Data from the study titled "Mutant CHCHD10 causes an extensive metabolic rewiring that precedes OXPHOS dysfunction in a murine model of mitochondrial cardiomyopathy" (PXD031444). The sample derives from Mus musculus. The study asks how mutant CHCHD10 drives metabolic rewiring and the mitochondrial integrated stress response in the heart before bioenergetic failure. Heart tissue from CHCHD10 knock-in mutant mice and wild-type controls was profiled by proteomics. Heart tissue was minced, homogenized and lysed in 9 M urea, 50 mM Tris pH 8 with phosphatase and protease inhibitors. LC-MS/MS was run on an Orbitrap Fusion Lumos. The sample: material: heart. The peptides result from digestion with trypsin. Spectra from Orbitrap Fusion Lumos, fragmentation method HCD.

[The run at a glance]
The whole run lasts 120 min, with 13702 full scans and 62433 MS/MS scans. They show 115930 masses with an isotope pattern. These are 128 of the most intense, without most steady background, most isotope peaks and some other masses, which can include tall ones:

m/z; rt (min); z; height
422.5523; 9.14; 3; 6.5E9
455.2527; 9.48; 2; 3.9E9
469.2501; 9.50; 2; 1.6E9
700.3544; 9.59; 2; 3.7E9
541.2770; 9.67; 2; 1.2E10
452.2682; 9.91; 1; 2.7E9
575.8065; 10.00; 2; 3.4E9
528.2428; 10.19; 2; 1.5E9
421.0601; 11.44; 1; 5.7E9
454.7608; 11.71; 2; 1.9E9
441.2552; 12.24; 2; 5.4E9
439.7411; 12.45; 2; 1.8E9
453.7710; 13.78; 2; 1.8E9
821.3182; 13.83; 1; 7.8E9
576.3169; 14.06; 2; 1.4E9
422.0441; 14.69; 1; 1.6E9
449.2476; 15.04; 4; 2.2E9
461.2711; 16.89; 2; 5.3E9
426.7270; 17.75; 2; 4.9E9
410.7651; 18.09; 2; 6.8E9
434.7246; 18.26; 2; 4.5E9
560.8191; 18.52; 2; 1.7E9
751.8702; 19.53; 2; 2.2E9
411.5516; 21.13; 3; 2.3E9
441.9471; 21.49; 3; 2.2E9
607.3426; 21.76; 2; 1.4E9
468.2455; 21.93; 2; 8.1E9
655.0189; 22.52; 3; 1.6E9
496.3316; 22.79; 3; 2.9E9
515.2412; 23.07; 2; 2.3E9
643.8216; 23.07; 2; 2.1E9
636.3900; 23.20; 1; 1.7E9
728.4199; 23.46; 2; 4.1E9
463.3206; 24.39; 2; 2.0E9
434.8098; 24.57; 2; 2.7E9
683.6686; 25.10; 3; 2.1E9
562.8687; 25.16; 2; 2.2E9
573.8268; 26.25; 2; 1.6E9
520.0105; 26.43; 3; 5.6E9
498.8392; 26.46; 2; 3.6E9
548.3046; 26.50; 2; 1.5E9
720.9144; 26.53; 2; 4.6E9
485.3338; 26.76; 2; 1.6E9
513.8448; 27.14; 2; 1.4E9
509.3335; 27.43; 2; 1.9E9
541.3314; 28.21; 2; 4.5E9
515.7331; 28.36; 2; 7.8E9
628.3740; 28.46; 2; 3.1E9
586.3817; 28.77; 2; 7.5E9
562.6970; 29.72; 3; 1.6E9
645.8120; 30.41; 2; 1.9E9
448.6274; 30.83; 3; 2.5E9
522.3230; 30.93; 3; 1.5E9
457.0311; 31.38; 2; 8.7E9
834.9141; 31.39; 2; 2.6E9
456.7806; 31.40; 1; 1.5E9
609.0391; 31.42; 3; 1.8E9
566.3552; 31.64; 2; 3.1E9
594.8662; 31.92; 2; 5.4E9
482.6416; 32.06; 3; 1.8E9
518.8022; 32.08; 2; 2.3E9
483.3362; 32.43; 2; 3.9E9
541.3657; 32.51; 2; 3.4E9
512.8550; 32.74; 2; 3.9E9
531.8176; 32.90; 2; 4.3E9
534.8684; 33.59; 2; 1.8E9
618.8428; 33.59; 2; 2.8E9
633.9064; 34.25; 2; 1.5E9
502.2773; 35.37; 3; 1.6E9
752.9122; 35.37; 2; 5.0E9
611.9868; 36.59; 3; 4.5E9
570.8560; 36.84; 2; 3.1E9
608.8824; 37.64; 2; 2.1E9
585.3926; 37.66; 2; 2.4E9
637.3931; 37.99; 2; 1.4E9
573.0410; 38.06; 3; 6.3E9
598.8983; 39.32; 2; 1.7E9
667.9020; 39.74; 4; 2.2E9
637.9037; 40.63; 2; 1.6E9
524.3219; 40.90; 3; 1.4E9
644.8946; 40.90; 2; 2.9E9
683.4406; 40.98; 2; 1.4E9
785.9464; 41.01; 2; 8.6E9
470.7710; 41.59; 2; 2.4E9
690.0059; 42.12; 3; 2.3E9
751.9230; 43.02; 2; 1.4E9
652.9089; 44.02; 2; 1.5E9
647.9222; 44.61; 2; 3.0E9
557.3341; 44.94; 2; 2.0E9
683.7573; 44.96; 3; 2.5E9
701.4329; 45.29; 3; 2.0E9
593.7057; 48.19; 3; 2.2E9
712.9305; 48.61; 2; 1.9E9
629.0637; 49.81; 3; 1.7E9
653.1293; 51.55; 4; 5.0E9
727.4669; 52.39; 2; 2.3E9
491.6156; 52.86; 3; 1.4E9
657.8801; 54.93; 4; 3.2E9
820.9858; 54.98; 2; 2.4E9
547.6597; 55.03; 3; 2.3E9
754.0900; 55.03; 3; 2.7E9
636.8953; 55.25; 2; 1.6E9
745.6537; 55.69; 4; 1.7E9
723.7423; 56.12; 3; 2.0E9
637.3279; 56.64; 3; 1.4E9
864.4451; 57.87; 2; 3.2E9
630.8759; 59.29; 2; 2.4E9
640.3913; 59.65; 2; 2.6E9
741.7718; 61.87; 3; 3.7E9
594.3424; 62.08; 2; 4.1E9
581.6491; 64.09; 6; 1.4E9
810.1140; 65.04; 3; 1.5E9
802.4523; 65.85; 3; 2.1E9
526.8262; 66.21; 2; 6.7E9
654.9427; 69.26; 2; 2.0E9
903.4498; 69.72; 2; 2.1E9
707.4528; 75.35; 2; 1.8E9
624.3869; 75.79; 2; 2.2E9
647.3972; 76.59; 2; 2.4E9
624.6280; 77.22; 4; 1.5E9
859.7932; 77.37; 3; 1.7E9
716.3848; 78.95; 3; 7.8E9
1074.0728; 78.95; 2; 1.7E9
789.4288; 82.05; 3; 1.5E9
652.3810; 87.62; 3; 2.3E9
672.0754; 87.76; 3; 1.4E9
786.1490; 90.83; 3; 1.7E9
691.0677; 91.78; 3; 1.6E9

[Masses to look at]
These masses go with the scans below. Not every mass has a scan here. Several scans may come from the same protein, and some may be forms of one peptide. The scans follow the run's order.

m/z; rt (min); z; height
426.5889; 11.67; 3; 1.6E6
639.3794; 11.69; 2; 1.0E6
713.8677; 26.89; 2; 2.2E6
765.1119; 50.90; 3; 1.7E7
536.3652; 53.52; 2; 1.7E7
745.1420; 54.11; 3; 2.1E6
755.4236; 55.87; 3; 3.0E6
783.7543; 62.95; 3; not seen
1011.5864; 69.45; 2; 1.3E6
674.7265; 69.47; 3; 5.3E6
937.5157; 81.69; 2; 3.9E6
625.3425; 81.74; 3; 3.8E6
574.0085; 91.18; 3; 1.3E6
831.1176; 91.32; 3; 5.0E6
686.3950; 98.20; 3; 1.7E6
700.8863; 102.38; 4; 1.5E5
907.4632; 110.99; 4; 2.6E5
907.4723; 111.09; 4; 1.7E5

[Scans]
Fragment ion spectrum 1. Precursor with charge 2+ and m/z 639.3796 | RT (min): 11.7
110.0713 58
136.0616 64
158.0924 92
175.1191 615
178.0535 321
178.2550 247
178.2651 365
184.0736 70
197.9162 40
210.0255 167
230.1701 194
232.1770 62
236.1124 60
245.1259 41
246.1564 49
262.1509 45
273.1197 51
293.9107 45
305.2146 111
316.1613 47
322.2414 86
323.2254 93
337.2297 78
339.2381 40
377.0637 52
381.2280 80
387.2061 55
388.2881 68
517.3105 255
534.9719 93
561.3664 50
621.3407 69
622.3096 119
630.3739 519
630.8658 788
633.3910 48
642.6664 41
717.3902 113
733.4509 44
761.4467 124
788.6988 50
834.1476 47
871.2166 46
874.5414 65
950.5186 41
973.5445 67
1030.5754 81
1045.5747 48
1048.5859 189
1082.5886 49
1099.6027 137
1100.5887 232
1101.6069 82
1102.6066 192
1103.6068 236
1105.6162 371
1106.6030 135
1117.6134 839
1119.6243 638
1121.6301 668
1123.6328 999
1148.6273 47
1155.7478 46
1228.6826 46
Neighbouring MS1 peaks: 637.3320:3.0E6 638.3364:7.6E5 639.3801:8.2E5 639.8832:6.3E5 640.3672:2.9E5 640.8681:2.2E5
Likeliest peptide: QK(tmtpro)AEIAASR (0.98)
Assigned peaks: p-NH3++ = 630.87; y1 = 175.12; p-H2O++ = 630.37; y5 = 517.31; b4 = 761.45; y7 = 717.39; intact tag = 305.21; y1-NH3 = 158.09; b4++ = 381.23; b5 = 874.54; b2 = 561.37; internal-K(tmtpro)AE = 633.39; y3-NH3 = 316.16; y2 = 262.15; a4 = 733.45; y2-NH3 = 245.13

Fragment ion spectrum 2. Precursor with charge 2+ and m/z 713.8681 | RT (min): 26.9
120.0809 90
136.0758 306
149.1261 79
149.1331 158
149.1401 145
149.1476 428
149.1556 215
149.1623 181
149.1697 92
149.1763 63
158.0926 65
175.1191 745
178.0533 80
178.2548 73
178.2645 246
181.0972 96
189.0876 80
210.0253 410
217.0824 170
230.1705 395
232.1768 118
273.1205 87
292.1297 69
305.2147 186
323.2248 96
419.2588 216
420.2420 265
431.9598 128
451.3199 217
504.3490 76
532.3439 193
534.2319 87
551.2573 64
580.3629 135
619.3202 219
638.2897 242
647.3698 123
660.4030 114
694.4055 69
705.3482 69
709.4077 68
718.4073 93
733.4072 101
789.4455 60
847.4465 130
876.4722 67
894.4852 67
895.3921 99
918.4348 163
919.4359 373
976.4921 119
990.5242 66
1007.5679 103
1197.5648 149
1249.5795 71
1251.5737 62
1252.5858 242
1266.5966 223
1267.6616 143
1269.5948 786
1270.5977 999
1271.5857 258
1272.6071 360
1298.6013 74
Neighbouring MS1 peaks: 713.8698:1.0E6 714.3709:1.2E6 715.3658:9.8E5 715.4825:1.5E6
Likeliest peptide: (tmtpro)-NIQESNFDR (0.99)
Assigned peaks: y1 = 175.12; y5 = 638.29; b1 = 419.26; b2 = 532.34; intact tag = 305.21; b3 = 660.40; y7 = 895.39; imm. F = 120.08; y2-NH3 = 273.12; y4-NH3 = 534.23; a2 = 504.35; p-NH3++ = 705.35; b5 = 876.47; b6 = 990.52; y1-NH3 = 158.09; y4 = 551.26; b4 = 789.45
Likely also present: (tmtpro)-DLDAQEK(tmtpro), charge 2, m/z 713.91; its peaks: y1 = 451.32; y2 = 580.36; b5 = 847.45; y5 = 894.49; b6 = 976.49; y6 = 1007.57

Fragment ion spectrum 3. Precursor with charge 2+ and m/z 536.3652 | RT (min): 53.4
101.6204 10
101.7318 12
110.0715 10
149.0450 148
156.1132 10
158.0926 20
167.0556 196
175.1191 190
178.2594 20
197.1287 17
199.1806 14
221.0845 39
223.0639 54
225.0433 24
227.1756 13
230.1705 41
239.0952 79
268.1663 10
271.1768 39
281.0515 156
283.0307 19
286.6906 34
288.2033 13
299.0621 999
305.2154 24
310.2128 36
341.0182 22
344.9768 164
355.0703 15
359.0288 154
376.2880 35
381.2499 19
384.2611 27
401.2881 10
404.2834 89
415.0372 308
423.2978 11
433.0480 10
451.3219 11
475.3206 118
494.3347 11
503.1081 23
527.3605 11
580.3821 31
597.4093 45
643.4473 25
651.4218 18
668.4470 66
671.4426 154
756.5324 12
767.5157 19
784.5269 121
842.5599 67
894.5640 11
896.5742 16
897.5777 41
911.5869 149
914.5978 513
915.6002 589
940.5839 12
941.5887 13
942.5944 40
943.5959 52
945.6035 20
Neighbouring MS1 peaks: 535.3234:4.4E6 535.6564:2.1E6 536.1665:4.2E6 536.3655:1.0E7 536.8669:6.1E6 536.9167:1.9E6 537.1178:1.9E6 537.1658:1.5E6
Likeliest peptide: (tmtpro)-VAPVLIR (0.98)
Assigned peaks: y1 = 175.12; b4 = 671.44; b5 = 784.53; b2 = 475.32; b1 = 404.28; y6 = 668.45; y5 = 597.41; y2-NH3 = 271.18; a1 = 376.29; y5-NH3 = 580.38; y3-NH3 = 384.26; a4 = 643.45; intact tag = 305.22; y1-NH3 = 158.09; y6-NH3 = 651.42; y2 = 288.20; a5 = 756.53; p-H2O++ = 527.36; y3 = 401.29

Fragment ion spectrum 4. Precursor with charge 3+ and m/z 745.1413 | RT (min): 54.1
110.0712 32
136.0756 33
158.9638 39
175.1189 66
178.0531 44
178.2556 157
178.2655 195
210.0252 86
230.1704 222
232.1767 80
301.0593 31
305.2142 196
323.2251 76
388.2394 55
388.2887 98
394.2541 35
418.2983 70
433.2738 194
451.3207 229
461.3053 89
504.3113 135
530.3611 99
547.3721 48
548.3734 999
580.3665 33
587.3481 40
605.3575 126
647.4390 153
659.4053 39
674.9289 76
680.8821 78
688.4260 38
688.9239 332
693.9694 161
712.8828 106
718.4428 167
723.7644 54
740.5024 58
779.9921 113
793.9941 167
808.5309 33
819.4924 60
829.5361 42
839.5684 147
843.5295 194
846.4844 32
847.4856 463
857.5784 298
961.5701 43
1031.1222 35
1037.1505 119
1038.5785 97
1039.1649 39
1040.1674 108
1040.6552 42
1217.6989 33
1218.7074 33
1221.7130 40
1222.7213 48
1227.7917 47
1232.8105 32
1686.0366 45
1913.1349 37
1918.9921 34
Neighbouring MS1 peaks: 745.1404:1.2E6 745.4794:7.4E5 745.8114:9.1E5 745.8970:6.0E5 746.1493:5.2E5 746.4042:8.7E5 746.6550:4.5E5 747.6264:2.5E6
Likeliest peptide: (tmtpro)-QATLEPK(tmtpro)PIVPK(tmtpro) (0.99)
Assigned peaks: y2 = 548.37; b5 = 847.49; b7++ = 688.92; y5 = 857.58; y1 = 451.32; intact tag = 305.21; b1 = 433.27; b10++ = 843.53; b9++ = 793.99; b4 = 718.44; y7++ = 693.97; y3 = 647.44; internal-PK(tmtpro)PIV = 839.57; b2 = 504.31; b3 = 605.36; y2-H2O = 530.36; a5 = 819.49; internal-PK(tmtpro)PI = 740.50; b10 = 1686.04; b3-H2O = 587.35; internal-EPK(tmtpro) = 659.41

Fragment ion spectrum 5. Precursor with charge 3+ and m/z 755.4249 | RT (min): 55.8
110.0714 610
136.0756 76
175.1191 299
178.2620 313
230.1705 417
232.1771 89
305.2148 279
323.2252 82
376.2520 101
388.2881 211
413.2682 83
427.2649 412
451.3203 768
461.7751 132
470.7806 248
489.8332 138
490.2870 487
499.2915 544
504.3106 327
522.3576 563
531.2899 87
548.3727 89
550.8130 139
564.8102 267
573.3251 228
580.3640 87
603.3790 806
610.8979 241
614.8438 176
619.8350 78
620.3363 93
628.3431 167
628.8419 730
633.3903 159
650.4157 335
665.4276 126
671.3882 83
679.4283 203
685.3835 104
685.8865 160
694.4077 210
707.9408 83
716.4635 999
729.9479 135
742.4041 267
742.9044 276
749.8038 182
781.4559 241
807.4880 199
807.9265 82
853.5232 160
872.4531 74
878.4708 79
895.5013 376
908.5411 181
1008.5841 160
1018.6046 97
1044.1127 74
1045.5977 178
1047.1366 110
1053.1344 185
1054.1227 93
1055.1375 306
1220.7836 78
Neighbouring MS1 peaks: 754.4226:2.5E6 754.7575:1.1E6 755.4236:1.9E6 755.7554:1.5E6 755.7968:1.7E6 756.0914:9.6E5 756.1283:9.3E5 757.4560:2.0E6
Likeliest peptide: (tmtpro)-AGAVLHSGMQINMQAK(tmtpro) (0.99)
Assigned peaks: b5 = 716.46; b4 = 603.38; y1 = 451.32; b10++ = 628.84; imm. H = 110.07; y2 = 522.36; b8++ = 499.29; b8-H2O++ = 490.29; b6++ = 427.26; y5 = 895.50; y3 = 650.42; b3 = 504.31; intact tag = 305.21; b12++ isotope = 742.90; b12++ = 742.40; b9++ = 564.81; b7++ = 470.78; y4 = 781.46; y6 = 1008.58; b11++ isotope = 685.89; b6 = 853.52; y3-NH3 = 633.39; b7-H2O++ = 461.78; b11++ = 685.38; b1 = 376.25; b10-H2O++ isotope = 620.34; b13++ = 807.93; y5-NH3 = 878.47; b10-H2O++ = 619.84

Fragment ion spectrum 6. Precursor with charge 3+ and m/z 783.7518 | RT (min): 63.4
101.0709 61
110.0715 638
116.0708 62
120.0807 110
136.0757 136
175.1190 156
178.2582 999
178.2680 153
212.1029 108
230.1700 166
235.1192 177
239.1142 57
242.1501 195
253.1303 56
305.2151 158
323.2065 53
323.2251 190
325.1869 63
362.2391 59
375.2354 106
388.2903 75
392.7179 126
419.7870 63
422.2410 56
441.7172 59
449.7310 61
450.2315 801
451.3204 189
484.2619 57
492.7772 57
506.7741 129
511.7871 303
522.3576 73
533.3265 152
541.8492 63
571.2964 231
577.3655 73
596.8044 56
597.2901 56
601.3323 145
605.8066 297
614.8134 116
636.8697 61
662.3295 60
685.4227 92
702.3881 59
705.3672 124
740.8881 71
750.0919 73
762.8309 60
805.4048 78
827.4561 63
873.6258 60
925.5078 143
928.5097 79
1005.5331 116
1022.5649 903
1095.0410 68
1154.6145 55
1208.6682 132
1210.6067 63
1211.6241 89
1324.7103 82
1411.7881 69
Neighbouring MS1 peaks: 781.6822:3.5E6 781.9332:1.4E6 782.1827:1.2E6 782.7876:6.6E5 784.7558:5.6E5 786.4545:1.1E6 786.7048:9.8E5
Likeliest peptide: (tmtpro)-LDHNDLESVPPNLPESLR (0.99)
Assigned peaks: y9 = 1022.56; b5++ = 450.23; imm. H = 110.07; y9++ = 511.79; b8-H2O++ = 605.81; b7++ = 571.30; intact tag = 305.22; y1 = 175.12; b2 = 533.33; y5 = 601.33; y8 = 925.51; y11 = 1208.67; b6++ = 506.77; b4++ = 392.72; y9-NH3 = 1005.53; b8++ = 614.81; internal-PN = 212.10; y3 = 375.24; internal-PNL = 325.19; b8-H2O = 1210.61; b5-NH3++ = 441.72; internal-PPNL = 422.24

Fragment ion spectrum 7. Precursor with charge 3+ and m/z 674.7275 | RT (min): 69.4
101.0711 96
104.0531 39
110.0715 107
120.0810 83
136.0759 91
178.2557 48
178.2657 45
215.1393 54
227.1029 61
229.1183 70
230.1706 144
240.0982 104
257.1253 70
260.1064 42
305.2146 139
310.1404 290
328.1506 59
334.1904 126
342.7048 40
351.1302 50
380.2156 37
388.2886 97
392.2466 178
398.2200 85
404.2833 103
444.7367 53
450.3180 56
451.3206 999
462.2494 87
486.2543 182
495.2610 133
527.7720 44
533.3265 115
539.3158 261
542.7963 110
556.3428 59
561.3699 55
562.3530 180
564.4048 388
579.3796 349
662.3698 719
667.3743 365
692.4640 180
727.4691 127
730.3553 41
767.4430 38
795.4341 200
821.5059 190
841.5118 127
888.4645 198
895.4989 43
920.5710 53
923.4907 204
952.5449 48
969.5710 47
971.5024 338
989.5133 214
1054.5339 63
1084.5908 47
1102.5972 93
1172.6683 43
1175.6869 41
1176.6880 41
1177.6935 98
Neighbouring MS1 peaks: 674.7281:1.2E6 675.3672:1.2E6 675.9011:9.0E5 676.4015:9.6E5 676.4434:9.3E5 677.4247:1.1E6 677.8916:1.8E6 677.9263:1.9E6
Likeliest peptide: (tmtpro)-VEEPETLVELQK(tmtpro) (0.99)
Assigned peaks: y1 = 451.32; b3 = 662.37; y2 = 579.38; b6-H2O = 971.50; internal-PET-H2O = 310.14; b6 = 989.51; b5 = 888.46; y4 = 821.51; y2-NH3 = 562.35; y3 = 692.46; intact tag = 305.21; b2 = 533.33; b1 = 404.28; imm. Q = 101.07; b7 = 1102.60; internal-VE = 229.12; internal-EP = 227.10; internal-PET = 328.15; y2-H2O = 561.37; internal-TL = 215.14; y5 = 920.57; b7-H2O = 1084.59
Likely also present: (tmtpro)-SFQQQMQNYLK(tmtpro), charge 3, m/z 675.04; its peaks: b2 = 539.32; y2 = 564.40; b3 = 667.37; y3 = 727.47; b4 = 795.43; y4 = 841.51; b5 = 923.49; y5 = 969.57; b6 = 1054.53

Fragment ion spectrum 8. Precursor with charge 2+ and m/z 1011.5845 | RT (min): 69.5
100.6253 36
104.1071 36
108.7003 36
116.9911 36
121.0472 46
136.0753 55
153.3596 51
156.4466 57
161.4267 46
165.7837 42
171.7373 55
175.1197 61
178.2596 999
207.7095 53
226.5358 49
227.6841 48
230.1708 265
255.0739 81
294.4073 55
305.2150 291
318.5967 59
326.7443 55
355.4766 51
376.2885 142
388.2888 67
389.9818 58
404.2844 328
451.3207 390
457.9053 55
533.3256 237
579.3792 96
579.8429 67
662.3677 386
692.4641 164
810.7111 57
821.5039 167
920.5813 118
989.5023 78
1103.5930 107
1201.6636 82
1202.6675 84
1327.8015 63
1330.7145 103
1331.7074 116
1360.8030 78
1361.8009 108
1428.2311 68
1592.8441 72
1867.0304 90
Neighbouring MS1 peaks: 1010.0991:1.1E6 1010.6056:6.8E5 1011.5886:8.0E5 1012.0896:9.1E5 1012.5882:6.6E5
The same neutral mass as scan 7, at another charge and at about the same time. Recurring here: scan 7's b2, b3, b6, y1, y2, y3, y4 and y5.
Likeliest peptide: (tmtpro)-VEEPETLVELQK(tmtpro) (0.99)
Assigned peaks: y1 = 451.32; b3 = 662.37; b1 = 404.28; intact tag = 305.22; b2 = 533.33; y4 = 821.50; y3 = 692.46; a1 = 376.29; y5 = 920.58; b9 isotope = 1331.71; y9 isotope = 1361.80; b9 = 1330.71; y2 = 579.38; b8 isotope = 1202.67; b8 = 1201.66; y9 = 1360.80; b6 = 989.50

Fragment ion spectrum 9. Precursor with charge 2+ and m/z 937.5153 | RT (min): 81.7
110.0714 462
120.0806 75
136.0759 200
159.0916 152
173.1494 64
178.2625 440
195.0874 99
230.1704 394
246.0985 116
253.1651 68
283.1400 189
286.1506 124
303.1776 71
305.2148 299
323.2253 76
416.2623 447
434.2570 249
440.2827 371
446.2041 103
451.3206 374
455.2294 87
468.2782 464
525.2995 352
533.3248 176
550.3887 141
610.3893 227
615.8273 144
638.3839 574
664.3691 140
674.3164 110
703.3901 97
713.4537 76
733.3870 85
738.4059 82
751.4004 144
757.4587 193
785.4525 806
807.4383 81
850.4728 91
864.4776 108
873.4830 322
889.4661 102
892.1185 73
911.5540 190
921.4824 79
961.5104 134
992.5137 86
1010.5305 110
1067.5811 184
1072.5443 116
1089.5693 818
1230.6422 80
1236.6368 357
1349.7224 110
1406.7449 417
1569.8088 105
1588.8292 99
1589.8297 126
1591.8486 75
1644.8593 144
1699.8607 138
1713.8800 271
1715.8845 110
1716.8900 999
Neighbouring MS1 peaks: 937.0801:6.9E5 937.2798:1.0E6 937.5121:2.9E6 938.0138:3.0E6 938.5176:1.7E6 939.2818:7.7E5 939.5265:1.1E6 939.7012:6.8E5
Likeliest peptide: (tmtpro)-YGLFPANYVELRQ (0.99)
Assigned peaks: y9 = 1089.57; b4 = 785.45; b3 = 638.38; b1 = 468.28; y3 = 416.26; y12 = 1406.74; a1 = 440.28; y10 = 1236.64; b2 = 525.30; intact tag = 305.21; a3 = 610.39; imm. Y = 136.08; a4 = 757.46; internal-PAN = 283.14; b7 = 1067.58; y2-NH3 = 286.15; y9-NH3 = 1072.54; internal-PANYVE = 674.32; y11 = 1349.72; b12++ = 864.48; internal-PANY = 446.20; y8 = 992.51; y6 = 807.44; b8 = 1230.64; y7 = 921.48; imm. F = 120.08; y2 = 303.18

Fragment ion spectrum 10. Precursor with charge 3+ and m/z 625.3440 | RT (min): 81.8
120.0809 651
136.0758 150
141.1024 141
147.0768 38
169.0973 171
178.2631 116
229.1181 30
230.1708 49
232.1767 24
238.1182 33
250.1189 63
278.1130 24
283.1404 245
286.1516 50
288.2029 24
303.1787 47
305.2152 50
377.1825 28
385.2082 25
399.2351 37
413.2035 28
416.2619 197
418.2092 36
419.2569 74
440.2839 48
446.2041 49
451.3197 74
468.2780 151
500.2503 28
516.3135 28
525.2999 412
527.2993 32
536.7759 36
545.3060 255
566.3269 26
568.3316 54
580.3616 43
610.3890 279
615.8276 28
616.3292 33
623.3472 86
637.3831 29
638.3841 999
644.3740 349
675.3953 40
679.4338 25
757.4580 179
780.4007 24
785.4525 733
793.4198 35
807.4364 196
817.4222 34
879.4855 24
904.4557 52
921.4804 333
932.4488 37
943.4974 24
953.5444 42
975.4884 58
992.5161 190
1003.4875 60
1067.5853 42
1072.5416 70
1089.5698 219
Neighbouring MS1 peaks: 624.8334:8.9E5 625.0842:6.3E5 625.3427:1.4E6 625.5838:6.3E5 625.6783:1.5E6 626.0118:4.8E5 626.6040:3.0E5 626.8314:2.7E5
The same neutral mass as scan 9, in a different charge state and at about the same time. The peaks in common include scan 9's b4, b7, y2, y3, y6, y7, y8 and y9.
Likeliest peptide: (tmtpro)-YGLFPANYVELRQ (0.99)
Assigned peaks: b3 = 638.38; b4 = 785.45; imm. F = 120.08; b2 = 525.30; y5 = 644.37; y7 = 921.48; a3 = 610.39; y4 = 545.31; internal-PAN = 283.14; y9 = 1089.57; y3 = 416.26; y6 = 807.44; y8 = 992.52; a4 = 757.46; internal-PA = 169.10; b1 = 468.28; imm. Y = 136.08; internal-PA-CO = 141.10; y9-NH3 = 1072.54; internal-NY-CO = 250.12; y8-NH3 = 975.49; y7-NH3 = 904.46; intact tag = 305.22; y2-NH3 = 286.15; internal-PANY = 446.20; a1 = 440.28; y2 = 303.18; b6 = 953.54; b7 = 1067.59; y1 = 147.08; y3-NH3 = 399.24; y9-NH3++ = 536.78; y4-H2O = 527.30; internal-VE = 229.12; internal-NYV = 377.18; internal-NY = 278.11

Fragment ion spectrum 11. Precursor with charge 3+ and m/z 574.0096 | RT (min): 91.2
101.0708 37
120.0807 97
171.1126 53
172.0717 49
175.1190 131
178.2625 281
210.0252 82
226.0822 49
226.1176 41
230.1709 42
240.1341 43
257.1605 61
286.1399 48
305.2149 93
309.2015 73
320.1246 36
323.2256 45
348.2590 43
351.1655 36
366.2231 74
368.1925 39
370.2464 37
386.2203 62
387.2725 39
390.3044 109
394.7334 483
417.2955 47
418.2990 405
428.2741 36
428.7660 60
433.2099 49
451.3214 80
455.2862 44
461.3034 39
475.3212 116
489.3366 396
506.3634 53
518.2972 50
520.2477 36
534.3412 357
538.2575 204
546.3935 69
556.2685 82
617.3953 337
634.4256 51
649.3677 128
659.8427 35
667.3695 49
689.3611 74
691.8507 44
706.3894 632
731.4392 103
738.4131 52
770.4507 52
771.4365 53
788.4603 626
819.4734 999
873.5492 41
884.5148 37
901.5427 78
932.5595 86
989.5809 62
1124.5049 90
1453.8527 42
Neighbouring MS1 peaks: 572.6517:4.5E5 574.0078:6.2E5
Likeliest peptide: (tmtpro)-IAQNGILGDFIVR (0.99)
Assigned peaks: y7 = 819.47; y6 = 706.39; b5 = 788.46; b1 = 418.30; b2 = 489.34; y4 = 534.34; b3 = 617.40; y1 = 175.12; y5 = 649.37; a1 = 390.30; b4 = 731.44; imm. F = 120.08; intact tag = 305.21; y8 = 932.56; b6 = 901.54; y6-NH3 = 689.36; y9 = 989.58; y2-NH3 = 257.16; internal-GI = 171.11; b5-NH3 = 771.44; b5-H2O = 770.45; internal-NG = 172.07; internal-LGDF = 433.21; internal-LGD = 286.14; a6 = 873.55; y3 = 387.27; b6-NH3 = 884.51; imm. Q = 101.07; y3-NH3 = 370.25; internal-GDF = 320.12

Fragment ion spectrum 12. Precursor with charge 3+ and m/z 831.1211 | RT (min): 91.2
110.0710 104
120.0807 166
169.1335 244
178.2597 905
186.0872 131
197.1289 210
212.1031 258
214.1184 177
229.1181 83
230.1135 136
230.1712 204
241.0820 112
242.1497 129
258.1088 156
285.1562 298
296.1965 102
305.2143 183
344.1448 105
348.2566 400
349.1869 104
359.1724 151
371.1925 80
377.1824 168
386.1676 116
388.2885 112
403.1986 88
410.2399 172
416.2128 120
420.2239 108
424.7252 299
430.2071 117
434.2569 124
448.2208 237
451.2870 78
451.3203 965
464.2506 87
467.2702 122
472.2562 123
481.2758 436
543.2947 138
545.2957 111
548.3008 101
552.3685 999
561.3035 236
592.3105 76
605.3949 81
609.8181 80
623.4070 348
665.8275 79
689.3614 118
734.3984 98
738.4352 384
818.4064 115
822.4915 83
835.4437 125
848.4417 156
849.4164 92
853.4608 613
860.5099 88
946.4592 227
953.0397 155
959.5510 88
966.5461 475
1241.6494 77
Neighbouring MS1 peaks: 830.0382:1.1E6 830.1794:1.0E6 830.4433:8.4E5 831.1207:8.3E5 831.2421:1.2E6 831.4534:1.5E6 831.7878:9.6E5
Likeliest peptide: unassigned

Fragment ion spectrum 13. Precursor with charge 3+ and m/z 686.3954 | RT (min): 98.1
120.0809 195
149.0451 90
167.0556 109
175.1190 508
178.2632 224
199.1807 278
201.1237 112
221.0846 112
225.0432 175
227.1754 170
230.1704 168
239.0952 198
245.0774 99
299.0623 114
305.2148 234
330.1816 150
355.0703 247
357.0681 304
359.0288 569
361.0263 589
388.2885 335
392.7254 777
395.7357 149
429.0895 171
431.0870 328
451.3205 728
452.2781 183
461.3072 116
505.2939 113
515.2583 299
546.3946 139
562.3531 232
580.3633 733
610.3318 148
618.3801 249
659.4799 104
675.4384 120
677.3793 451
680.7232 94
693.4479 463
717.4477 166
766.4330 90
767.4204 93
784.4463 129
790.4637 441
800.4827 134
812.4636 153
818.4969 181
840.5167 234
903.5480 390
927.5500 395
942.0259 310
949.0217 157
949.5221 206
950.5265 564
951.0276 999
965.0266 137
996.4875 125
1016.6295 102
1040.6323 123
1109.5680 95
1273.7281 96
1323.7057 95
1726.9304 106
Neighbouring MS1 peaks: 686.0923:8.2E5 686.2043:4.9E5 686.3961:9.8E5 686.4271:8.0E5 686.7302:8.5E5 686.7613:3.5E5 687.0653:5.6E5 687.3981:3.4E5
Likeliest peptide: (tmtpro)-EALVTILNDLRPQDR (0.99)
Assigned peaks: y6++ = 392.73; y1 = 175.12; b14++ = 942.03; y4 = 515.26; b3 = 618.38; intact tag = 305.21; b5 = 818.50; b4 = 717.45; y14++ = 812.46; b5-H2O = 800.48; y6 = 784.45; y8-NH3 = 996.49; b2 = 505.29; b9 = 1273.73; y9-NH3 = 1109.57; y11-NH3 = 1323.71; p-NH3+++ = 680.72; y6-NH3 = 767.42; y6-H2O = 766.43

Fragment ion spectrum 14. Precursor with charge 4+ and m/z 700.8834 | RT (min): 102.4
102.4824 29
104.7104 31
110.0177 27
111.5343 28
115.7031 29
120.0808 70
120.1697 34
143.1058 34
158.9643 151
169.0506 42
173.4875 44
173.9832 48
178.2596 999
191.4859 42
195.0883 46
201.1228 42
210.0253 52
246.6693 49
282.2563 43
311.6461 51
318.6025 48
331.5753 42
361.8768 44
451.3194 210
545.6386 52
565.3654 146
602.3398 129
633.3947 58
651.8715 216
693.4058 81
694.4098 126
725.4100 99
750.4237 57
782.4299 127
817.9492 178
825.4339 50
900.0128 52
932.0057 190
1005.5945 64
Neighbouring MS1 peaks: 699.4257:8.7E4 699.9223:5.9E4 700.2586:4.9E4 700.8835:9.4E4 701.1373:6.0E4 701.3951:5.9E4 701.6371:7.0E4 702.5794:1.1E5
Likeliest peptide: (tmtpro)-M(ox)K(tmtpro)GFDVFNALDLMENK(tmtpro) (0.90)
Assigned peaks: b6++ = 651.87; y1 = 451.32; b11++ = 932.01; b9++ = 817.95; y2 = 565.37; b5++ = 602.34; b8++ = 782.43; y3 = 694.41; b7++ = 725.41; imm. F = 120.08

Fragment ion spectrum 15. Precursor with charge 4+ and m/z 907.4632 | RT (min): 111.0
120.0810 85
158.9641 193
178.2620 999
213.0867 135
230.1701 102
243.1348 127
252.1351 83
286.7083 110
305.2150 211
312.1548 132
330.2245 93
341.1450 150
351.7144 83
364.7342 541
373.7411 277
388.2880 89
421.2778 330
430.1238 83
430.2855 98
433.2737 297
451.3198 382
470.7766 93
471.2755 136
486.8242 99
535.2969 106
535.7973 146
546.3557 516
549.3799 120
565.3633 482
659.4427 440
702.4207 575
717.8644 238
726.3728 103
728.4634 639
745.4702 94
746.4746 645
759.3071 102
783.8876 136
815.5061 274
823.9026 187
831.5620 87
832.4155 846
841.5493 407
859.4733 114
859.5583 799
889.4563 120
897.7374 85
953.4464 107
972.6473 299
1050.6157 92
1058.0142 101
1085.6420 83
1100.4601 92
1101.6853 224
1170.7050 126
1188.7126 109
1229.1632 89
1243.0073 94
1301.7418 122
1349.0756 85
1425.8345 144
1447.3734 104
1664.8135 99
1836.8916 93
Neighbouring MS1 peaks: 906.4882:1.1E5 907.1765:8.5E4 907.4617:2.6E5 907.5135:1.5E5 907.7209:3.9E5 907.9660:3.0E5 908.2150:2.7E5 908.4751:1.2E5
Likeliest peptide: (tmtpro)-QIISILESMSNDTNLPDQC(cam)NSFLHNK(tmtpro) (0.90)
Assigned peaks: y11++ = 832.42; b5 = 859.56; b4 = 746.47; b4-H2O = 728.46; y3 = 702.42; b2 = 546.36; y2 = 565.36; b3 = 659.44; b5-H2O = 841.55; y1 = 451.32; b6 = 972.65; b1 = 433.27; y4 = 815.51; y9-NH3++ = 717.86; b7 = 1101.69; intact tag = 305.22; y11-NH3++ = 823.90; internal-PDQ = 341.15; y10++ = 783.89; internal-PD = 213.09; internal-LE = 243.13; b8-H2O = 1170.71; b9-H2O = 1301.74; b8 = 1188.71; y9++ = 726.37; a5 = 831.56; imm. F = 120.08; y3++ = 351.71

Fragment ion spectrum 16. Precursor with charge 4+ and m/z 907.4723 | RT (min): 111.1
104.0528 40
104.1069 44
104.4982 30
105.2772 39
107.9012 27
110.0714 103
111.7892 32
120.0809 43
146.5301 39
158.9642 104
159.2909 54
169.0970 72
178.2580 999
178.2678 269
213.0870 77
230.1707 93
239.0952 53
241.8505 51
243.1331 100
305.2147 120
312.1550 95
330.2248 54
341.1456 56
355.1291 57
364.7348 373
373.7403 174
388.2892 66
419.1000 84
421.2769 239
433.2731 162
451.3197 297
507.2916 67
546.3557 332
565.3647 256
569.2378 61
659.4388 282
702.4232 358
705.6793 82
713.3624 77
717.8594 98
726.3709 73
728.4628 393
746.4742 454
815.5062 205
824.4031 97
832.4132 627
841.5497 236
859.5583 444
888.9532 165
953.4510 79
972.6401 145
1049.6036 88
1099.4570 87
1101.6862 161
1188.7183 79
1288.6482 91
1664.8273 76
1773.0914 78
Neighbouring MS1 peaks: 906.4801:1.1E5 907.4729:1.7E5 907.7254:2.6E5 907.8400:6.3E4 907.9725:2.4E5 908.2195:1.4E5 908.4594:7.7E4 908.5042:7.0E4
The same precursor as scan 15 and at about the same time. Shared peaks include scan 15's b7, b8, y1, y2, y3, y4, y9++ and y11++.
Likeliest peptide: (tmtpro)-QIISILESMSNDTNLPDQC(cam)NSFLHNK(tmtpro) (0.99)
Assigned peaks: y11++ = 832.41; b4 = 746.47; b5 = 859.56; b4-H2O = 728.46; y3 = 702.42; b2 = 546.36; y1 = 451.32; b3 = 659.44; y2 = 565.36; b5-H2O = 841.55; y4 = 815.51; y12++ = 888.95; b1 = 433.27; b7 = 1101.69; b6 = 972.64; intact tag = 305.21; imm. H = 110.07; internal-LE = 243.13; y9-NH3++ = 717.86; y6 = 1049.60; b8 = 1188.72; internal-PD = 213.09; y9++ = 726.37; internal-PDQ = 341.15; imm. F = 120.08; imm. M = 104.05

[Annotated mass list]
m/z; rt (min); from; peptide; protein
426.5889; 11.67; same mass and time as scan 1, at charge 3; QK(tmtpro)AEIAASR; Jph2 (or a close relative)
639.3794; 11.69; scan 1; QK(tmtpro)AEIAASR; Jph2 (or a close relative)
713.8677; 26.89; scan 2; (tmtpro)-NIQESNFDR; Tmed5
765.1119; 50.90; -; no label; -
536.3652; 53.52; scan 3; (tmtpro)-VAPVLIR; Nmt1 (or a close relative)
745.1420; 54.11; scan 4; (tmtpro)-QATLEPK(tmtpro)PIVPK(tmtpro); Jph2
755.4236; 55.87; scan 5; (tmtpro)-AGAVLHSGMQINMQAK(tmtpro); Map3k20
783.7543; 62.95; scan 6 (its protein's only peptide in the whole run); (tmtpro)-LDHNDLESVPPNLPESLR; Ogn (rests on one peptide)
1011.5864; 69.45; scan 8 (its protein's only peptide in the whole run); (tmtpro)-VEEPETLVELQK(tmtpro); Atpaf2 (rests on one peptide)
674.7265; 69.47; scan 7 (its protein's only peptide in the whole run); (tmtpro)-VEEPETLVELQK(tmtpro); Atpaf2 (rests on one peptide)
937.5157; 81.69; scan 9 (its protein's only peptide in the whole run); (tmtpro)-YGLFPANYVELRQ; Cttn (rests on one peptide)
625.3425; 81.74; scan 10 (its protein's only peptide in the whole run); (tmtpro)-YGLFPANYVELRQ; Cttn (rests on one peptide)
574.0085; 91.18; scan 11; (tmtpro)-IAQNGILGDFIVR; Itih5
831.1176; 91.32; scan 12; no label; -
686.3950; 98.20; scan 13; (tmtpro)-EALVTILNDLRPQDR; Itih5
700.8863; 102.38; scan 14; (tmtpro)-M(ox)K(tmtpro)GFDVFNALDLMENK(tmtpro); Nmt1
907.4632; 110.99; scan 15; (tmtpro)-QIISILESMSNDTNLPDQC(cam)NSFLHNK(tmtpro); Map3k20 (or a close relative)
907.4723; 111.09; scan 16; (tmtpro)-QIISILESMSNDTNLPDQC(cam)NSFLHNK(tmtpro); Map3k20 (or a close relative)

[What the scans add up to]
- Scans 1 and 4: 2 peptides of Junctophilin-2 (Jph2, Q9ET78). These scans cover residues 376-384 and 619-630 of its 696 residues. 1 of the peptides could also come from a close relative.
- Scans 3 and 14: 2 peptides of Glycylpeptide N-tetradecanoyltransferase 1 (Nmt1, O70310). These scans cover residues 259-265 and 444-459 of its 496 residues. 1 of the peptides could also come from a close relative.
- Scans 5, 15 and 16: 2 peptides of Isoform ZAKbeta of Mitogen-activated protein kinase kinase kinase 20 (Map3k20, Q9ESL4-2). These scans cover residues 255-280 and 392-407 of its 454 residues. 1 of the peptides could also come from a close relative.
- Scans 11 and 13: 2 peptides of Inter-alpha-trypsin inhibitor heavy chain H5 (Itih5, Q8BJD1). These scans cover residues 249-261 and 316-330 of its 952 residues.